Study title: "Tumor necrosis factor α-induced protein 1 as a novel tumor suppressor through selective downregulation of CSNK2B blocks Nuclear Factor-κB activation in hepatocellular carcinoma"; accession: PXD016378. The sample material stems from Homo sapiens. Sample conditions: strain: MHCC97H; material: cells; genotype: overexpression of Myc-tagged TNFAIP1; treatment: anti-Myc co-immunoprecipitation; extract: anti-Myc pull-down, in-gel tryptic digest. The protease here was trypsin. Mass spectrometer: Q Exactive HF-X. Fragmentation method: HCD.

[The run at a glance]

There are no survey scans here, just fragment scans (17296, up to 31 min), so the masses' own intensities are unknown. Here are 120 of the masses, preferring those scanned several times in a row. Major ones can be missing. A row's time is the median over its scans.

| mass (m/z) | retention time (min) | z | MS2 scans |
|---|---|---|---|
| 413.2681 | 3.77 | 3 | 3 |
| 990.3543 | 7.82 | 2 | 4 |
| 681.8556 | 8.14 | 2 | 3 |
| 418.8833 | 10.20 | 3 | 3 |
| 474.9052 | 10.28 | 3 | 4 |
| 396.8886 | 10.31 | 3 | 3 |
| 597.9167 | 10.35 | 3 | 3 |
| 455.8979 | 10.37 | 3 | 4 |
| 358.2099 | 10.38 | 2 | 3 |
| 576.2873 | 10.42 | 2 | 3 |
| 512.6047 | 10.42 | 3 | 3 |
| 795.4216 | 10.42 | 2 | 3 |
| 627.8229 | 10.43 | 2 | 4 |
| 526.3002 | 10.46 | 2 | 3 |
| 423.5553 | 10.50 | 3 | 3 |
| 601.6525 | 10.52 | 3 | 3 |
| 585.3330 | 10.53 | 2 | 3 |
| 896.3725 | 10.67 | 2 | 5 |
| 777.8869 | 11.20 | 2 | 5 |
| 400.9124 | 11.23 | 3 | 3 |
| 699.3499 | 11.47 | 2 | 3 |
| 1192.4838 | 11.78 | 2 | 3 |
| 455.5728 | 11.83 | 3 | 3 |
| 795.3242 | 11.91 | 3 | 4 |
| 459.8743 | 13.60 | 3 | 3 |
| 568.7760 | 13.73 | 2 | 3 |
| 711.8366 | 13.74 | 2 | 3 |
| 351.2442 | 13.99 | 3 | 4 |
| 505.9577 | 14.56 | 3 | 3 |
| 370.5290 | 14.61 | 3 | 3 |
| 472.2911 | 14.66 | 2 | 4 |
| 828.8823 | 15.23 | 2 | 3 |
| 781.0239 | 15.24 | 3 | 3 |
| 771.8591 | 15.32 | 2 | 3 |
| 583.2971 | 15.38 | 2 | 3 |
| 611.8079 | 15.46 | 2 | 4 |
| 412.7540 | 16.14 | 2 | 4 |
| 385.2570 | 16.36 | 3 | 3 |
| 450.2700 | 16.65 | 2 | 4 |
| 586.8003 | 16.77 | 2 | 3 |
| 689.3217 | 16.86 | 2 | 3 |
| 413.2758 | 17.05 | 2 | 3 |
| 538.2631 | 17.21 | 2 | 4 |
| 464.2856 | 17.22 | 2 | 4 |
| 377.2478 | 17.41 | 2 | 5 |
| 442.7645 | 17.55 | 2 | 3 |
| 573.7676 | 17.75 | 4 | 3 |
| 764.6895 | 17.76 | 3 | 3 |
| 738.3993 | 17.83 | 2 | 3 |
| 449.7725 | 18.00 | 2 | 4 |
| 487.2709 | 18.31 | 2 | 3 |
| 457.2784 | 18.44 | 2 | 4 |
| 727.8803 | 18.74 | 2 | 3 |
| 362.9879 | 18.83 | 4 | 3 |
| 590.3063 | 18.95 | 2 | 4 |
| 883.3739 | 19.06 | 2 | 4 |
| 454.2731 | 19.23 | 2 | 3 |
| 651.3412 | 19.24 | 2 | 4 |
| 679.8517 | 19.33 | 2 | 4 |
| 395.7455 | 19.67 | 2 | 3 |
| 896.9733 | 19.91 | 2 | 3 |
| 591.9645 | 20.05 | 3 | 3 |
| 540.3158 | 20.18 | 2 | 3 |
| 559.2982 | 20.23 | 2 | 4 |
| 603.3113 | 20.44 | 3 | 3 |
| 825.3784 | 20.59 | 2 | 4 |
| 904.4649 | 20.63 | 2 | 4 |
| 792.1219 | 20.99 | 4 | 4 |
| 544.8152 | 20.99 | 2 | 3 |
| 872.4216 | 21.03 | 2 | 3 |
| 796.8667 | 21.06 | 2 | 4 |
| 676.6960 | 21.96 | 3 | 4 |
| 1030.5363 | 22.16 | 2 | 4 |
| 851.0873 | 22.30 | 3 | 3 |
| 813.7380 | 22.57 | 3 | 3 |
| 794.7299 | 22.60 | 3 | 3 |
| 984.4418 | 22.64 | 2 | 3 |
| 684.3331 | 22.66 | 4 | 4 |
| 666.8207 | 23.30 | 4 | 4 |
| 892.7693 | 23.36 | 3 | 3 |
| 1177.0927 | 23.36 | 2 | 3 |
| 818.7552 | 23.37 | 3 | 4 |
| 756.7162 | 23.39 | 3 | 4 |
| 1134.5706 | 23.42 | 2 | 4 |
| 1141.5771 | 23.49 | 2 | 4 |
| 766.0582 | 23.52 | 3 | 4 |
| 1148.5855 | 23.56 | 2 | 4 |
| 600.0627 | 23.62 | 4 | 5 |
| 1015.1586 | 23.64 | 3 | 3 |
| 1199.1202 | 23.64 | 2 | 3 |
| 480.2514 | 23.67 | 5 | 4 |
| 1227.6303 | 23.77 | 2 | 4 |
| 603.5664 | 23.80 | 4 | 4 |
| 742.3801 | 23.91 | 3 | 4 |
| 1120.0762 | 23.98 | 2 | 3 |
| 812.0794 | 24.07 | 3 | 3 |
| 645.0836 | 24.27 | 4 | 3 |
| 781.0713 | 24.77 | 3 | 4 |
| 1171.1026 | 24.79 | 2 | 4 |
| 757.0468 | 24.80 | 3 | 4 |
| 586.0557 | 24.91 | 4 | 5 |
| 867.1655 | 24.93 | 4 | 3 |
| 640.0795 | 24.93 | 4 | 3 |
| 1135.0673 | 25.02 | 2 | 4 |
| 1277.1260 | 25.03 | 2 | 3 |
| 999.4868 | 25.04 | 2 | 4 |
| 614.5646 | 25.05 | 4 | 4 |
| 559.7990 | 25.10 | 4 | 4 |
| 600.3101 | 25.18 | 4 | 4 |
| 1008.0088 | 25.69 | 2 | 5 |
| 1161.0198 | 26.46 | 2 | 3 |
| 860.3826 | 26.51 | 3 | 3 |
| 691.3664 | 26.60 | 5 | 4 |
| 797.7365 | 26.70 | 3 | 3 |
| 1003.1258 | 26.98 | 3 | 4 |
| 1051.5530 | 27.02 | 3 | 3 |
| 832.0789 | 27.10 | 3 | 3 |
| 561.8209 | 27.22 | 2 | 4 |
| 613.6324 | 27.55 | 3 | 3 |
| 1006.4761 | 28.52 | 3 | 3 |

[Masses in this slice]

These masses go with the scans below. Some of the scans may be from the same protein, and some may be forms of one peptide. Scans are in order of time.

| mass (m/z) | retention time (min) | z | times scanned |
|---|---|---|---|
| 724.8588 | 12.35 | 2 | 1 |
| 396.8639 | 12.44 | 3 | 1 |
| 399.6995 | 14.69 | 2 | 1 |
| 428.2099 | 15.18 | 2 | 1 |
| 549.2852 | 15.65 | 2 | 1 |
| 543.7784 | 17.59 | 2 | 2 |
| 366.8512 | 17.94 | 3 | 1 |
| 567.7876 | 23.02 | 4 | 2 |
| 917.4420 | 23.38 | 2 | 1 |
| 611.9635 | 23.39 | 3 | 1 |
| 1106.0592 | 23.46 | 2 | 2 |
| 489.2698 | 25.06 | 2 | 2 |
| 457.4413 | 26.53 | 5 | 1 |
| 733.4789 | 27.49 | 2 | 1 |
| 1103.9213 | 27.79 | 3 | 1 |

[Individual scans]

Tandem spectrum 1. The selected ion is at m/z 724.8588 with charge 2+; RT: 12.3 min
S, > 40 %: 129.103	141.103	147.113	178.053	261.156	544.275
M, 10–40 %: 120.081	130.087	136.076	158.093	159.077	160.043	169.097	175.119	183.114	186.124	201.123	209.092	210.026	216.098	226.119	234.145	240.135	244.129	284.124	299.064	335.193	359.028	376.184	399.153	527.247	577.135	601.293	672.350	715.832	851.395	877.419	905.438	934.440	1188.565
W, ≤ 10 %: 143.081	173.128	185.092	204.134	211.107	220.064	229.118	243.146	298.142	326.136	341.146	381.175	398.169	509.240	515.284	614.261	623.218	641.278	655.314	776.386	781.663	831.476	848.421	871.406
Marked peaks: 120.081 [imm F]; 129.103 [y(1)-18]; 130.087 [y(1)-17]; 147.113 [y(1)]; 169.097 [b(2)-17]; 186.124 [b(2)]; 243.146 [y(2)-18]; 244.129 [y(2)-17]; 261.156 [y(2)]; 284.124 [int PAD]; 376.184 [y(3)]; 398.169 [int PADN]; 515.284 [b(5)]; 527.247 [y(5)-17]; 544.275 [y(5)]; 905.438 [b(8)]; 1188.565 [b(11)]
Match: KGTVEGFE[Carbamidomethyl]PADNK
Certainty: long shot
Alternatives: KGTVE[Carbamidomethyl]GFEPADNK (long shot); K[Carbamidomethyl]GTVEGFEPADNK (long shot)
The doubt is over which residue is modified.
Source protein: Signal recognition particle 14 kDa protein (SRP14, P37108), if the peptide is right

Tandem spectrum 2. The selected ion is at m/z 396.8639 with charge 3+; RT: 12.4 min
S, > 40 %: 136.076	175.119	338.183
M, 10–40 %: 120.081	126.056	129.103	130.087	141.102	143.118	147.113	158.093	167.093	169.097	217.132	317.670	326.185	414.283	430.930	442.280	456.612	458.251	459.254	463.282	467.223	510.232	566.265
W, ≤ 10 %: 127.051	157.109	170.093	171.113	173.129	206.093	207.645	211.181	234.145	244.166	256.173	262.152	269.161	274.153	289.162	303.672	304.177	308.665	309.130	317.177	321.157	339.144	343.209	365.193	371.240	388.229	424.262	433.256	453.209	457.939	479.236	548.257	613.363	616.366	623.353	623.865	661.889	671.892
Marked peaks: 136.076 [imm Y]; 143.118 [a(2)]; 157.109 [y(1)-18]; 158.093 [y(1)-17]; 171.113 [b(2)]; 175.119 [y(1)]; 321.157 [y(2)-17]; 338.183 [y(2)]; 365.193 [b(3)]; 453.209 [y(3)]; 479.236 [b(4)]; 510.232 [y(4)]; 548.257 [b(5)-18]; 566.265 [b(5)]
Match: GIH[Carbamidomethyl]NSIGDYR
Certainty: toss-up
Alternatives: [Carbamidomethyl]-GIHNSIGDYR (toss-up)
The doubt is over which residue is modified.
Source protein: Desmoplakin (DSP, P15924)

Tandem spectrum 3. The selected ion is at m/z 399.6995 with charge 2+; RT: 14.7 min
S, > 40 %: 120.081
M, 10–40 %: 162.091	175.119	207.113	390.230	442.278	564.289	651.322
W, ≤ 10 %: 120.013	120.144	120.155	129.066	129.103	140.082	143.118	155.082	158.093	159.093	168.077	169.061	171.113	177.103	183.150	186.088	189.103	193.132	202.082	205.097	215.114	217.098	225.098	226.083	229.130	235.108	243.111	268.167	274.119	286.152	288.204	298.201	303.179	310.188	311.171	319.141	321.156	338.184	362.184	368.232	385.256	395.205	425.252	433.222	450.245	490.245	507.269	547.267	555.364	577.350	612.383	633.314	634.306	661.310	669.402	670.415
Marked peaks: 120.081 [imm F]; 129.066 [int GA]; 158.093 [y(1)-17]; 175.119 [y(1)]; 177.103 [int GF-28]; 202.082 [int SGG]; 205.097 [int GF]; 207.113 [a(2)]; 217.098 [b(2)-18]; 229.130 [y(2)-17]; 235.108 [b(2)]; 274.119 [b(3)-18]; 286.152 [y(3)-17]; 303.179 [y(3)]; 319.141 [int GGFG]; 433.222 [y(4)-17]; 450.245 [y(4)]; 490.245 [y(5)-17]; 507.269 [y(5)]; 547.267 [y(6)-17]; 564.289 [y(6)]; 633.314 [y(7)-18]; 651.322 [y(7)]
Match: FSGGFGAR
Certainty: near certain
Alternatives: none in contention
Source protein: ATP-dependent RNA helicase DDX3X (DDX3X, O00571) (or a close relative)

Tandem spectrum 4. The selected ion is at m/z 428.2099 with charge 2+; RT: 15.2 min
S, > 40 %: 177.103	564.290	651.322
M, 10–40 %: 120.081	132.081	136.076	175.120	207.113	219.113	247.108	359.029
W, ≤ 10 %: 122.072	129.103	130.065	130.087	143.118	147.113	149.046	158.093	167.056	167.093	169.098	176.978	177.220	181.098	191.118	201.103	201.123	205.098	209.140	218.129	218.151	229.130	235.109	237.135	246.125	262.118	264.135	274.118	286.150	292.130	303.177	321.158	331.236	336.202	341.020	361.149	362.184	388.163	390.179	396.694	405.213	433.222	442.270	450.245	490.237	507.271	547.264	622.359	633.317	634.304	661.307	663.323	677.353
Compared with scan 3, this peptide measures about 57.02 Da heavier. Recurring here: scan 3's y(1), y(3), y(4), y(5), y(6) and y(7). Shifted by that mass: that scan's b(2) to 292.130.
Marked peaks: 120.081 [imm F]; 158.093 [y(1)-17]; 175.120 [y(1)]; 177.103 [a(1)]; 205.098 [b(1)]; 229.130 [y(2)-17]; 262.118 [int GGF]; 264.135 [a(2)]; 274.118 [b(2)-18]; 286.150 [y(3)-17]; 292.130 [b(2)]; 303.177 [y(3)]; 321.158 [a(3)]; 388.163 [b(4)-18]; 433.222 [y(4)-17]; 450.245 [y(4)]; 490.237 [y(5)-17]; 507.271 [y(5)]; 547.264 [y(6)-17]; 564.290 [y(6)]; 633.317 [y(7)-18]; 651.322 [y(7)]
Match: [Carbamidomethyl]-FSGGFGAR
Certainty: very likely
Alternatives: none in contention
Source protein: ATP-dependent RNA helicase DDX3X (DDX3X, O00571) (or a close relative)

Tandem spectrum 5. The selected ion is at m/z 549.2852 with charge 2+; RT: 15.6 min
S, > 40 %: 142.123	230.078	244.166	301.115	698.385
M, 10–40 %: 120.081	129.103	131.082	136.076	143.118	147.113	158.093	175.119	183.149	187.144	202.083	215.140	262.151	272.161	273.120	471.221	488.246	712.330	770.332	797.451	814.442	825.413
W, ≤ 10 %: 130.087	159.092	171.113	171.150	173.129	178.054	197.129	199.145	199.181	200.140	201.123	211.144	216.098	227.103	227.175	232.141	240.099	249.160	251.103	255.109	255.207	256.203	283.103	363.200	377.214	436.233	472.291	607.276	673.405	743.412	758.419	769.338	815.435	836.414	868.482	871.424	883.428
Marked peaks: 143.118 [int AV-28]; 158.093 [y(1)-17]; 171.113 [int AV]; 175.119 [y(1)]; 183.149 [int PL-28]; 197.129 [int VP]; 202.083 [a(2)]; 211.144 [int PL]; 227.103 [int PE]; 230.078 [b(2)]; 262.151 [y(2)]; 273.120 [a(3)]; 283.103 [b(3)-18]; 301.115 [b(3)]; 471.221 [y(4)-17]; 488.246 [y(4)]; 698.385 [y(6)]; 797.451 [y(7)]; 836.414 [b(8)]; 868.482 [y(8)]
Match: [Carbamidomethyl]-DGAVPLPESR
Certainty: toss-up
Alternatives: D[Carbamidomethyl]GAVPLPESR (long shot)
The doubt is over which residue is modified.
Source protein: BTB/POZ domain-containing adapter for CUL3-mediated RhoA degradation protein 3 (KCTD10, Q9H3F6), if the peptide is right

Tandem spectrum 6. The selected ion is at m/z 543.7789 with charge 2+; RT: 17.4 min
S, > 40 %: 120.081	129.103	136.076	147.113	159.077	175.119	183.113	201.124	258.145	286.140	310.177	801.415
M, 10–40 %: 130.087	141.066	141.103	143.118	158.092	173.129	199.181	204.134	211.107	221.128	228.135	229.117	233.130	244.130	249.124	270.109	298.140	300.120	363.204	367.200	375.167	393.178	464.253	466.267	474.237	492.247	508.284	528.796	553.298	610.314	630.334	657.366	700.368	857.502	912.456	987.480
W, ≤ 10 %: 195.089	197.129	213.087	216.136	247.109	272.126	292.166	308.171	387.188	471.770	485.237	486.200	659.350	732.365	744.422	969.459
Marked peaks: 120.081 [imm F]; 129.103 [y(1)-18]; 130.087 [y(1)-17]; 136.076 [imm Y]; 147.113 [y(1)]; 221.128 [int TF-28]; 244.130 [int SGV]; 249.124 [int TF]; 258.145 [a(2)]; 286.140 [b(2)]; 292.166 [y(2)-18]; 310.177 [y(2)]; 387.188 [b(3)]; 393.178 [int TFSG]; 466.267 [y(4)]; 485.237 [y(8)-18^2]; 553.298 [y(5)]; 700.368 [y(6)]; 801.415 [y(7)]; 987.480 [y(8)]
Match: VE[Carbamidomethyl]TFSGVYK
Certainty: very likely
Alternatives: none in contention
Source protein: Small ribosomal subunit protein eS7 (RPS7, P62081)

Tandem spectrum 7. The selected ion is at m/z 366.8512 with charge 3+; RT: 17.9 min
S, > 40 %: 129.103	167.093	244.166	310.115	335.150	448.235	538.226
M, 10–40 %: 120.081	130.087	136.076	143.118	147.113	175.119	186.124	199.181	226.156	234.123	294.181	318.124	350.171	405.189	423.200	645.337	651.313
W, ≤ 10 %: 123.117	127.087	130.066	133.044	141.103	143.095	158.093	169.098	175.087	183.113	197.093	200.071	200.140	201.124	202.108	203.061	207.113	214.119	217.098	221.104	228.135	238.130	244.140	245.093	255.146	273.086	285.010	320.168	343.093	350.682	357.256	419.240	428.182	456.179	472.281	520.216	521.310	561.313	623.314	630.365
Marked peaks: 133.044 [imm C(cam)]; 136.076 [imm Y]; 158.093 [y(1)-17]; 175.119 [y(1)]; 318.124 [y(2)-17]; 335.150 [y(2)]; 448.235 [y(3)]; 623.314 [a(5)]; 651.313 [b(5)]
Match: REYTTIC[Carbamidomethyl]R
Certainty: very likely
Alternatives: none in contention
Source protein: Interferon-inducible double-stranded RNA-dependent protein kinase activator A (PRKRA, O75569)

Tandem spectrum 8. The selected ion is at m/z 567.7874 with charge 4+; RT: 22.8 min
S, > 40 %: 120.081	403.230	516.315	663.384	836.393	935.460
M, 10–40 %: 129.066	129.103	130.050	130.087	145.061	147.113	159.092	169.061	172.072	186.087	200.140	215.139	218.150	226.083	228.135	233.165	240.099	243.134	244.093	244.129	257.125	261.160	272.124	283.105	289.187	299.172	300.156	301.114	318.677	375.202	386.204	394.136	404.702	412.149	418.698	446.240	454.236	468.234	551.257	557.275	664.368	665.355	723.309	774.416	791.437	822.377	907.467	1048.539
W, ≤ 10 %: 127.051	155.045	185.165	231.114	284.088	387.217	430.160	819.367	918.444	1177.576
Marked peaks: 120.081 [imm F]; 129.103 [y(1)-18]; 130.087 [y(1)-17]; 147.113 [y(1)]; 172.072 [int GN]; 186.087 [int NA]; 200.140 [y(2)-18]; 215.139 [int LE-28]; 218.150 [y(2)]; 226.083 [int NE-18]; 228.135 [int NI]; 233.165 [int FI-28]; 243.134 [int LE]; 244.093 [int NE]; 244.129 [int D[Carbamidomethyl]V-28]; 257.125 [int NAA]; 261.160 [int FI]; 272.124 [int D[Carbamidomethyl]V]; 283.105 [int EGN-18]; 289.187 [y(3)]; 299.172 [int INA]; 300.156 [b(3)]; 301.114 [int EGN]; 375.202 [int FIN]; 386.204 [y(4)-17]; 403.230 [y(4)]; 418.698 [b(7)^2]; 430.160 [int EGNE]; 446.240 [int FINA]; 468.234 [b(8)^2]; 516.315 [y(5)]; 551.257 [b(5)]; 663.384 [y(6)]; 774.416 [y(7)-17]; 791.437 [y(7)]; 819.367 [b(7)-17]; 836.393 [b(7)]; 907.467 [y(16)-18^2]; 935.460 [b(8)]; 1048.539 [b(9)]; 1177.576 [b(10)]
Match: LGEHNID[Carbamidomethyl]VLEGNEQFINAAK
Certainty: toss-up
Alternatives: LGEH[Carbamidomethyl]NIDVLEGNEQFINAAK (long shot)
The doubt is over which residue is modified.
Source protein: Trypsin (P00761, Sus scrofa), a common contaminant, if the peptide is right

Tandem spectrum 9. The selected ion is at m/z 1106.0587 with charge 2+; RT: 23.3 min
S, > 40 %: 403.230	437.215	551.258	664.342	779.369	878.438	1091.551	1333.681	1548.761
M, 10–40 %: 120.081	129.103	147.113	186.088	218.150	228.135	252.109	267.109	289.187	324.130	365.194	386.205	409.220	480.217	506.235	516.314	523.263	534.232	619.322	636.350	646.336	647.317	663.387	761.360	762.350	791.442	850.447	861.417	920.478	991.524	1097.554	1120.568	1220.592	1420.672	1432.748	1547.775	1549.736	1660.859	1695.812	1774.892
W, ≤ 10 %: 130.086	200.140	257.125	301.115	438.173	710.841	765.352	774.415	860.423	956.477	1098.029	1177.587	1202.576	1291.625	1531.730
Marked peaks: 120.081 [imm F]; 129.103 [y(1)-18]; 130.086 [y(1)-17]; 147.113 [y(1)]; 186.088 [int NA]; 200.140 [y(2)-18]; 218.150 [y(2)]; 228.135 [int NI]; 252.109 [int HN]; 257.125 [int NAA]; 267.109 [int EH]; 289.187 [y(3)]; 301.115 [int EGN]; 324.130 [int GEH]; 365.194 [int HNI]; 386.205 [y(4)-17]; 403.230 [y(4)]; 409.220 [a(4)]; 437.215 [b(4)]; 438.173 [int GEHN]; 516.314 [y(5)]; 523.263 [a(5)]; 534.232 [b(5)-17]; 551.258 [b(5)]; 636.350 [a(6)]; 646.336 [b(6)-18]; 647.317 [b(6)-17]; 663.387 [y(6)]; 664.342 [b(6)]; 710.841 [b(13)^2]; 761.360 [b(7)-18]; 762.350 [b(7)-17]; 774.415 [y(7)-17]; 779.369 [b(7)]; 791.442 [y(7)]; 850.447 [a(8)]; 860.423 [b(8)-18]; 861.417 [b(8)-17]; 878.438 [b(8)]; 920.478 [y(8)]; 956.477 [y(17)^2]; 991.524 [b(9)]; 1091.551 [y(10)]; 1097.554 [prec-17^2]; 1120.568 [b(10)]; 1177.587 [b(11)]; 1202.576 [y(11)-18]; 1220.592 [y(11)]; 1291.625 [b(12)]; 1333.681 [y(12)]; 1420.672 [b(13)]; 1432.748 [y(13)]; 1547.775 [y(14)]; 1660.859 [y(15)]; 1695.812 [b(15)]; 1774.892 [y(16)]
Match: LGEHNIDVLEGNEQFINAAK
Certainty: near certain
Alternatives: none in contention
Source protein: Trypsin (P00761, Sus scrofa), a common contaminant

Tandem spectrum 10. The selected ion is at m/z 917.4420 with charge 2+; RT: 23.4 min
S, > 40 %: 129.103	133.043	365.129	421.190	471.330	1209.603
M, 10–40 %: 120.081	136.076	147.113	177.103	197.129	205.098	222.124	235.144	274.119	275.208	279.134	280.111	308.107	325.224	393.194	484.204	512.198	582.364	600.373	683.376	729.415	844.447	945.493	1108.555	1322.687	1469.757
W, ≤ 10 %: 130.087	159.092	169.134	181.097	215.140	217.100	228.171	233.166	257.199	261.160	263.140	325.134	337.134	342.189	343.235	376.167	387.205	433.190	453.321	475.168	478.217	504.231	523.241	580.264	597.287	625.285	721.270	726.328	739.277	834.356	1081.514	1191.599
Marked peaks: 120.081 [imm F]; 129.103 [y(1)-18]; 130.087 [y(1)-17]; 133.043 [imm C(cam)]; 136.076 [imm Y]; 147.113 [y(1)]; 169.134 [int PV-28]; 177.103 [a(2)]; 197.129 [int PV]; 205.098 [b(2)]; 215.140 [int IT]; 228.171 [int VK]; 233.166 [int FI-28]; 257.199 [y(2)-18]; 261.160 [int FI]; 275.208 [y(2)]; 280.111 [int FC[Carbamidomethyl]-28]; 308.107 [int FC[Carbamidomethyl]]; 325.224 [int PVK]; 337.134 [a(3)]; 365.129 [b(3)]; 421.190 [int C[Carbamidomethyl]FI]; 453.321 [y(4)-18]; 471.330 [y(4)]; 475.168 [int TDEE]; 484.204 [a(4)]; 512.198 [b(4)]; 582.364 [y(5)-18]; 597.287 [a(5)]; 600.373 [y(5)]; 625.285 [b(5)]; 726.328 [b(6)]; 729.415 [y(6)]; 844.447 [y(7)]; 945.493 [y(8)]; 1108.555 [y(9)]; 1191.599 [y(10)-18]; 1209.603 [y(10)]; 1322.687 [y(11)]; 1469.757 [y(12)]
Match: GFC[Carbamidomethyl]FITYTDEEPVKK
Certainty: near certain
Alternatives: none in contention
Source protein: Heterogeneous nuclear ribonucleoprotein D-like (HNRNPDL, O14979)

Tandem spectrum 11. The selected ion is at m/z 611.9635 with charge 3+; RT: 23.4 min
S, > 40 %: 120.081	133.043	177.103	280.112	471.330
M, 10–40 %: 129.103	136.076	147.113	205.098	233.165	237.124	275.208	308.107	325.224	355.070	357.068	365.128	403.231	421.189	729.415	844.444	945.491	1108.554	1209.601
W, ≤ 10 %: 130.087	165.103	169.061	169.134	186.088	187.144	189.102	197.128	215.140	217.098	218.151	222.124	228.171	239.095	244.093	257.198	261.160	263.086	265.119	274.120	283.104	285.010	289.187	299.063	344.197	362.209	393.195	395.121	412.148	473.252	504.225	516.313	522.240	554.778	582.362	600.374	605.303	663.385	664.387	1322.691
Same neutral mass as scan 10, at another charge and at about the same time. Shared peaks include scan 10's y(4), y(5), y(6), y(7), y(8), y(9), y(10) and y(11).
Marked peaks: 120.081 [imm F]; 129.103 [y(1)-18]; 130.087 [y(1)-17]; 133.043 [imm C(cam)]; 136.076 [imm Y]; 147.113 [y(1)]; 169.134 [int PV-28]; 177.103 [a(2)]; 187.144 [int IT-28]; 197.128 [int PV]; 205.098 [b(2)]; 215.140 [int IT]; 228.171 [int VK]; 233.165 [int FI-28]; 237.124 [int TY-28]; 257.198 [y(2)-18]; 261.160 [int FI]; 265.119 [int TY]; 275.208 [y(2)]; 280.112 [int FC[Carbamidomethyl]-28]; 308.107 [int FC[Carbamidomethyl]]; 325.224 [int PVK]; 344.197 [int FIT-18]; 362.209 [int FIT]; 365.128 [b(3)]; 421.189 [int C[Carbamidomethyl]FI]; 471.330 [y(4)]; 473.252 [y(8)^2]; 522.240 [int C[Carbamidomethyl]FIT]; 554.778 [y(9)^2]; 582.362 [y(5)-18]; 600.374 [y(5)]; 605.303 [y(10)^2]; 729.415 [y(6)]; 844.444 [y(7)]; 945.491 [y(8)]; 1108.554 [y(9)]; 1209.601 [y(10)]; 1322.691 [y(11)]
Match: GFC[Carbamidomethyl]FITYTDEEPVKK
Certainty: near certain
Alternatives: none in contention
Source protein: Heterogeneous nuclear ribonucleoprotein D-like (HNRNPDL, O14979)

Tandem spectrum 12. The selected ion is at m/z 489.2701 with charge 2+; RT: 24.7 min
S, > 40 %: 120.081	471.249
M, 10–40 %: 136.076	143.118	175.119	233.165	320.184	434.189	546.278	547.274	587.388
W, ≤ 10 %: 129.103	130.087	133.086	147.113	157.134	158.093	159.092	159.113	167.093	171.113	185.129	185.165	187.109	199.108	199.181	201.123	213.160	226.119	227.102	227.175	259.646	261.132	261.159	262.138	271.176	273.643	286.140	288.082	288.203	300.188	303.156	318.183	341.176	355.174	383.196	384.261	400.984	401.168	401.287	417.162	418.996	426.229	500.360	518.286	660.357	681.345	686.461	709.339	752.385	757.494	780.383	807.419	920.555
Marked peaks: 120.081 [imm F]; 129.103 [y(1)-18]; 130.087 [y(1)-17]; 143.118 [a(2)]; 147.113 [y(1)]; 171.113 [b(2)]; 262.138 [y(2)]; 318.183 [b(3)]; 401.168 [int ID[Carbamidomethyl]D]; 417.162 [y(3)-17]; 434.189 [y(3)]; 547.274 [y(4)]; 660.357 [y(5)]; 807.419 [y(6)]
Match: GLFIID[Carbamidomethyl]DK
Certainty: likely
Alternatives: none in contention
Source protein: Peroxiredoxin-1 (PRDX1, Q06830) (or a close relative), if the peptide is right

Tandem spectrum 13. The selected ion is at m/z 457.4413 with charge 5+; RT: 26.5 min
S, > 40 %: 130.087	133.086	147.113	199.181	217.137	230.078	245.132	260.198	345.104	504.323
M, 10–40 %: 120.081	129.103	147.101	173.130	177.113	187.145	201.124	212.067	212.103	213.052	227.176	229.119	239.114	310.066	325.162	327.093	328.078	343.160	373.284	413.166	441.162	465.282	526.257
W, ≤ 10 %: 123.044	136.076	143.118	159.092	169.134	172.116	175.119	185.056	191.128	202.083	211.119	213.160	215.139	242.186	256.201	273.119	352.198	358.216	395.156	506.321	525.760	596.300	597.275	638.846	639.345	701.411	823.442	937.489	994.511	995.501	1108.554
Marked peaks: 120.081 [imm F]; 129.103 [y(1)-18]; 130.087 [y(1)-17]; 147.113 [y(1)]; 187.145 [y(3)^2]; 199.181 [a(2)]; 227.176 [b(2)]; 242.186 [y(2)-18]; 260.198 [y(2)]; 273.119 [int GNT]; 343.160 [int LDN]; 345.104 [int DND]; 352.198 [int ITH]; 358.216 [int IML]; 373.284 [y(3)]; 465.282 [b(4)]; 504.323 [y(4)]; 596.300 [b(11)-18^2]; 823.442 [b(7)]; 937.489 [b(8)]; 994.511 [b(9)]; 1108.554 [b(10)]
Match: IITHPNFNGNTLDNDIMLIK
Certainty: near certain
Alternatives: none in contention
Source protein: Trypsin (P00761, Sus scrofa), a common contaminant

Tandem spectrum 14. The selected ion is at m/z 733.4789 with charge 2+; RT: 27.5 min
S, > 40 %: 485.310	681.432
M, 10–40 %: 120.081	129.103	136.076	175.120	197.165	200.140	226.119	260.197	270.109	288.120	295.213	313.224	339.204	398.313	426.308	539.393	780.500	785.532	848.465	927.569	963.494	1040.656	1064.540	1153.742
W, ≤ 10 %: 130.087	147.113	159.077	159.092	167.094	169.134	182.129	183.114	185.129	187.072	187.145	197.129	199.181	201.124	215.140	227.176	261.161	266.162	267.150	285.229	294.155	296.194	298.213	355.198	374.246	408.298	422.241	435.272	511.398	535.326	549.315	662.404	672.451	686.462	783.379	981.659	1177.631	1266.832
Marked peaks: 120.081 [imm F]; 129.103 [y(1)-18]; 130.087 [y(1)-17]; 147.113 [y(1)]; 169.134 [int VP-28]; 182.129 [b(2)-18]; 183.114 [b(2)-17]; 185.129 [int AI]; 197.129 [int VP]; 199.181 [int II-28]; 200.140 [b(2)]; 226.119 [int PQ]; 227.176 [int II]; 260.197 [y(2)]; 261.161 [int IF]; 285.229 [a(3)]; 295.213 [b(3)-18]; 296.194 [b(3)-17]; 298.213 [int AII]; 313.224 [b(3)]; 339.204 [int PQL]; 374.246 [int IIF]; 398.313 [a(4)]; 408.298 [b(4)-18]; 422.241 [int PVPQ]; 426.308 [b(4)]; 485.310 [y(4)]; 511.398 [a(5)]; 535.326 [int PVPQL]; 539.393 [b(5)]; 681.432 [y(6)]; 686.462 [b(6)]; 780.500 [y(7)]; 785.532 [b(7)]; 927.569 [y(8)]; 981.659 [b(9)]; 1040.656 [y(9)]; 1153.742 [y(10)]; 1266.832 [y(11)]
Match: KAIIIFVPVPQLK
Certainty: near certain
Alternatives: none in contention
Source protein: Small ribosomal subunit protein eS7 (RPS7, P62081)

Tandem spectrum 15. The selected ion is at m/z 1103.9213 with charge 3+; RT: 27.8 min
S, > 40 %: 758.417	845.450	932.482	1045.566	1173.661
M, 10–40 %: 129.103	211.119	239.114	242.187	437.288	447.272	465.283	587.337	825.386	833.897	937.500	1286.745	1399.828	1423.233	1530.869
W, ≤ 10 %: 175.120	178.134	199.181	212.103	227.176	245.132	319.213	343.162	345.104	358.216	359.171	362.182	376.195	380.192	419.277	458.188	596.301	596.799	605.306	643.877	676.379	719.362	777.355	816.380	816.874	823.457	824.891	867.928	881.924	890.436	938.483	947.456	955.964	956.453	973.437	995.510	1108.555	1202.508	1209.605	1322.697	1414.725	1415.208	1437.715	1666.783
Against scan 13, this peptide measures about 1026.57 Da heavier. The peaks in common include scan 13's b(2), b(4) and b(10). Moved by the same mass: that scan's y(1) to 1173.661 (y(11) here), y(2) to 1286.745 (y(12) here), y(3) to 1399.828 (y(13) here), y(4) to 1530.869 (y(14) here).
Marked peaks: 175.120 [y(1)]; 199.181 [a(2)]; 211.119 [int TH-28]; 212.103 [int PN]; 227.176 [b(2)]; 239.114 [int TH]; 242.187 [int IK]; 245.132 [int IM]; 343.162 [int LDN]; 345.104 [int DND]; 358.216 [int IML]; 359.171 [y(3)-17]; 376.195 [y(3)]; 437.288 [a(4)]; 447.272 [b(4)-18]; 458.188 [int LDND]; 465.283 [b(4)]; 587.337 [y(11)^2]; 596.301 [b(11)-18^2]; 596.799 [b(11)-18^2 13C]; 605.306 [b(11)^2]; 643.877 [y(12)^2]; 676.379 [b(6)]; 719.362 [b(13)^2]; 758.417 [y(7)]; 824.891 [b(15)-18^2]; 825.386 [b(15)-17^2]; 833.897 [b(15)^2]; 845.450 [y(8)]; 881.924 [b(16)-17^2]; 890.436 [b(16)^2]; 932.482 [y(9)]; 955.964 [b(17)^2]; 1045.566 [y(10)]; 1108.555 [b(10)]; 1173.661 [y(11)]; 1209.605 [b(11)]; 1286.745 [y(12)]; 1322.697 [b(12)]; 1399.828 [y(13)]; 1414.725 [y(26)-17^2]; 1423.233 [y(26)^2]; 1437.715 [b(13)]; 1530.869 [y(14)]; 1666.783 [b(15)]
Match: IITHPNFNGNTLDNDIMLIKLSSPATLNSR
Certainty: near certain
Alternatives: none in contention
Source protein: Trypsin (P00761, Sus scrofa), a common contaminant

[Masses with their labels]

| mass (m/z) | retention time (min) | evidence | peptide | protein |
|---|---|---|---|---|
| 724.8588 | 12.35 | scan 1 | KGTVEGFE[Carbamidomethyl]PADNK (only a guess) | SRP14, if the peptide is right |
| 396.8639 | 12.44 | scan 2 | GIH[Carbamidomethyl]NSIGDYR (site uncertain) | DSP |
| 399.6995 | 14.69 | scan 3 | FSGGFGAR | DDX3X (or a close relative) |
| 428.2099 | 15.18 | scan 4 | [Carbamidomethyl]-FSGGFGAR | DDX3X (or a close relative) |
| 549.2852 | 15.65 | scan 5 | [Carbamidomethyl]-DGAVPLPESR (only a guess) | KCTD10, if the peptide is right |
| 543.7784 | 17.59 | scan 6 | VE[Carbamidomethyl]TFSGVYK | RPS7 |
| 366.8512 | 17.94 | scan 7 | REYTTIC[Carbamidomethyl]R | PRKRA |
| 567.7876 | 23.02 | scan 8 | LGEHNID[Carbamidomethyl]VLEGNEQFINAAK (uncertain) | Trypsin (P00761) of Sus scrofa, a contaminant, if the peptide is right |
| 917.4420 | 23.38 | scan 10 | GFC[Carbamidomethyl]FITYTDEEPVKK | HNRNPDL |
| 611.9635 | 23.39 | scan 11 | GFC[Carbamidomethyl]FITYTDEEPVKK | HNRNPDL |
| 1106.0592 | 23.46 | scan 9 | LGEHNIDVLEGNEQFINAAK | Trypsin (P00761) of Sus scrofa, a contaminant |
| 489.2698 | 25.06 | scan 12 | GLFIID[Carbamidomethyl]DK (uncertain) | PRDX1 (or a close relative), if the peptide is right |
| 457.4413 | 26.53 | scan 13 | IITHPNFNGNTLDNDIMLIK | Trypsin (P00761) of Sus scrofa, a contaminant |
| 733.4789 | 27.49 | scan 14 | KAIIIFVPVPQLK | RPS7 |
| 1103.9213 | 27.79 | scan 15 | IITHPNFNGNTLDNDIMLIKLSSPATLNSR | Trypsin (P00761) of Sus scrofa, a contaminant |

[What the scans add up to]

- Scans 6 and 14: 2 peptides of Small ribosomal subunit protein eS7 (RPS7, P62081). These scans cover residues 58-70 and 170-178 of its 194 residues.
- Scans 9, 13 and 15: 3 peptides of Trypsin (P00761, Sus scrofa), a common contaminant. These scans cover residues 58-107 of its 231 residues. Scan 8 may belong here too.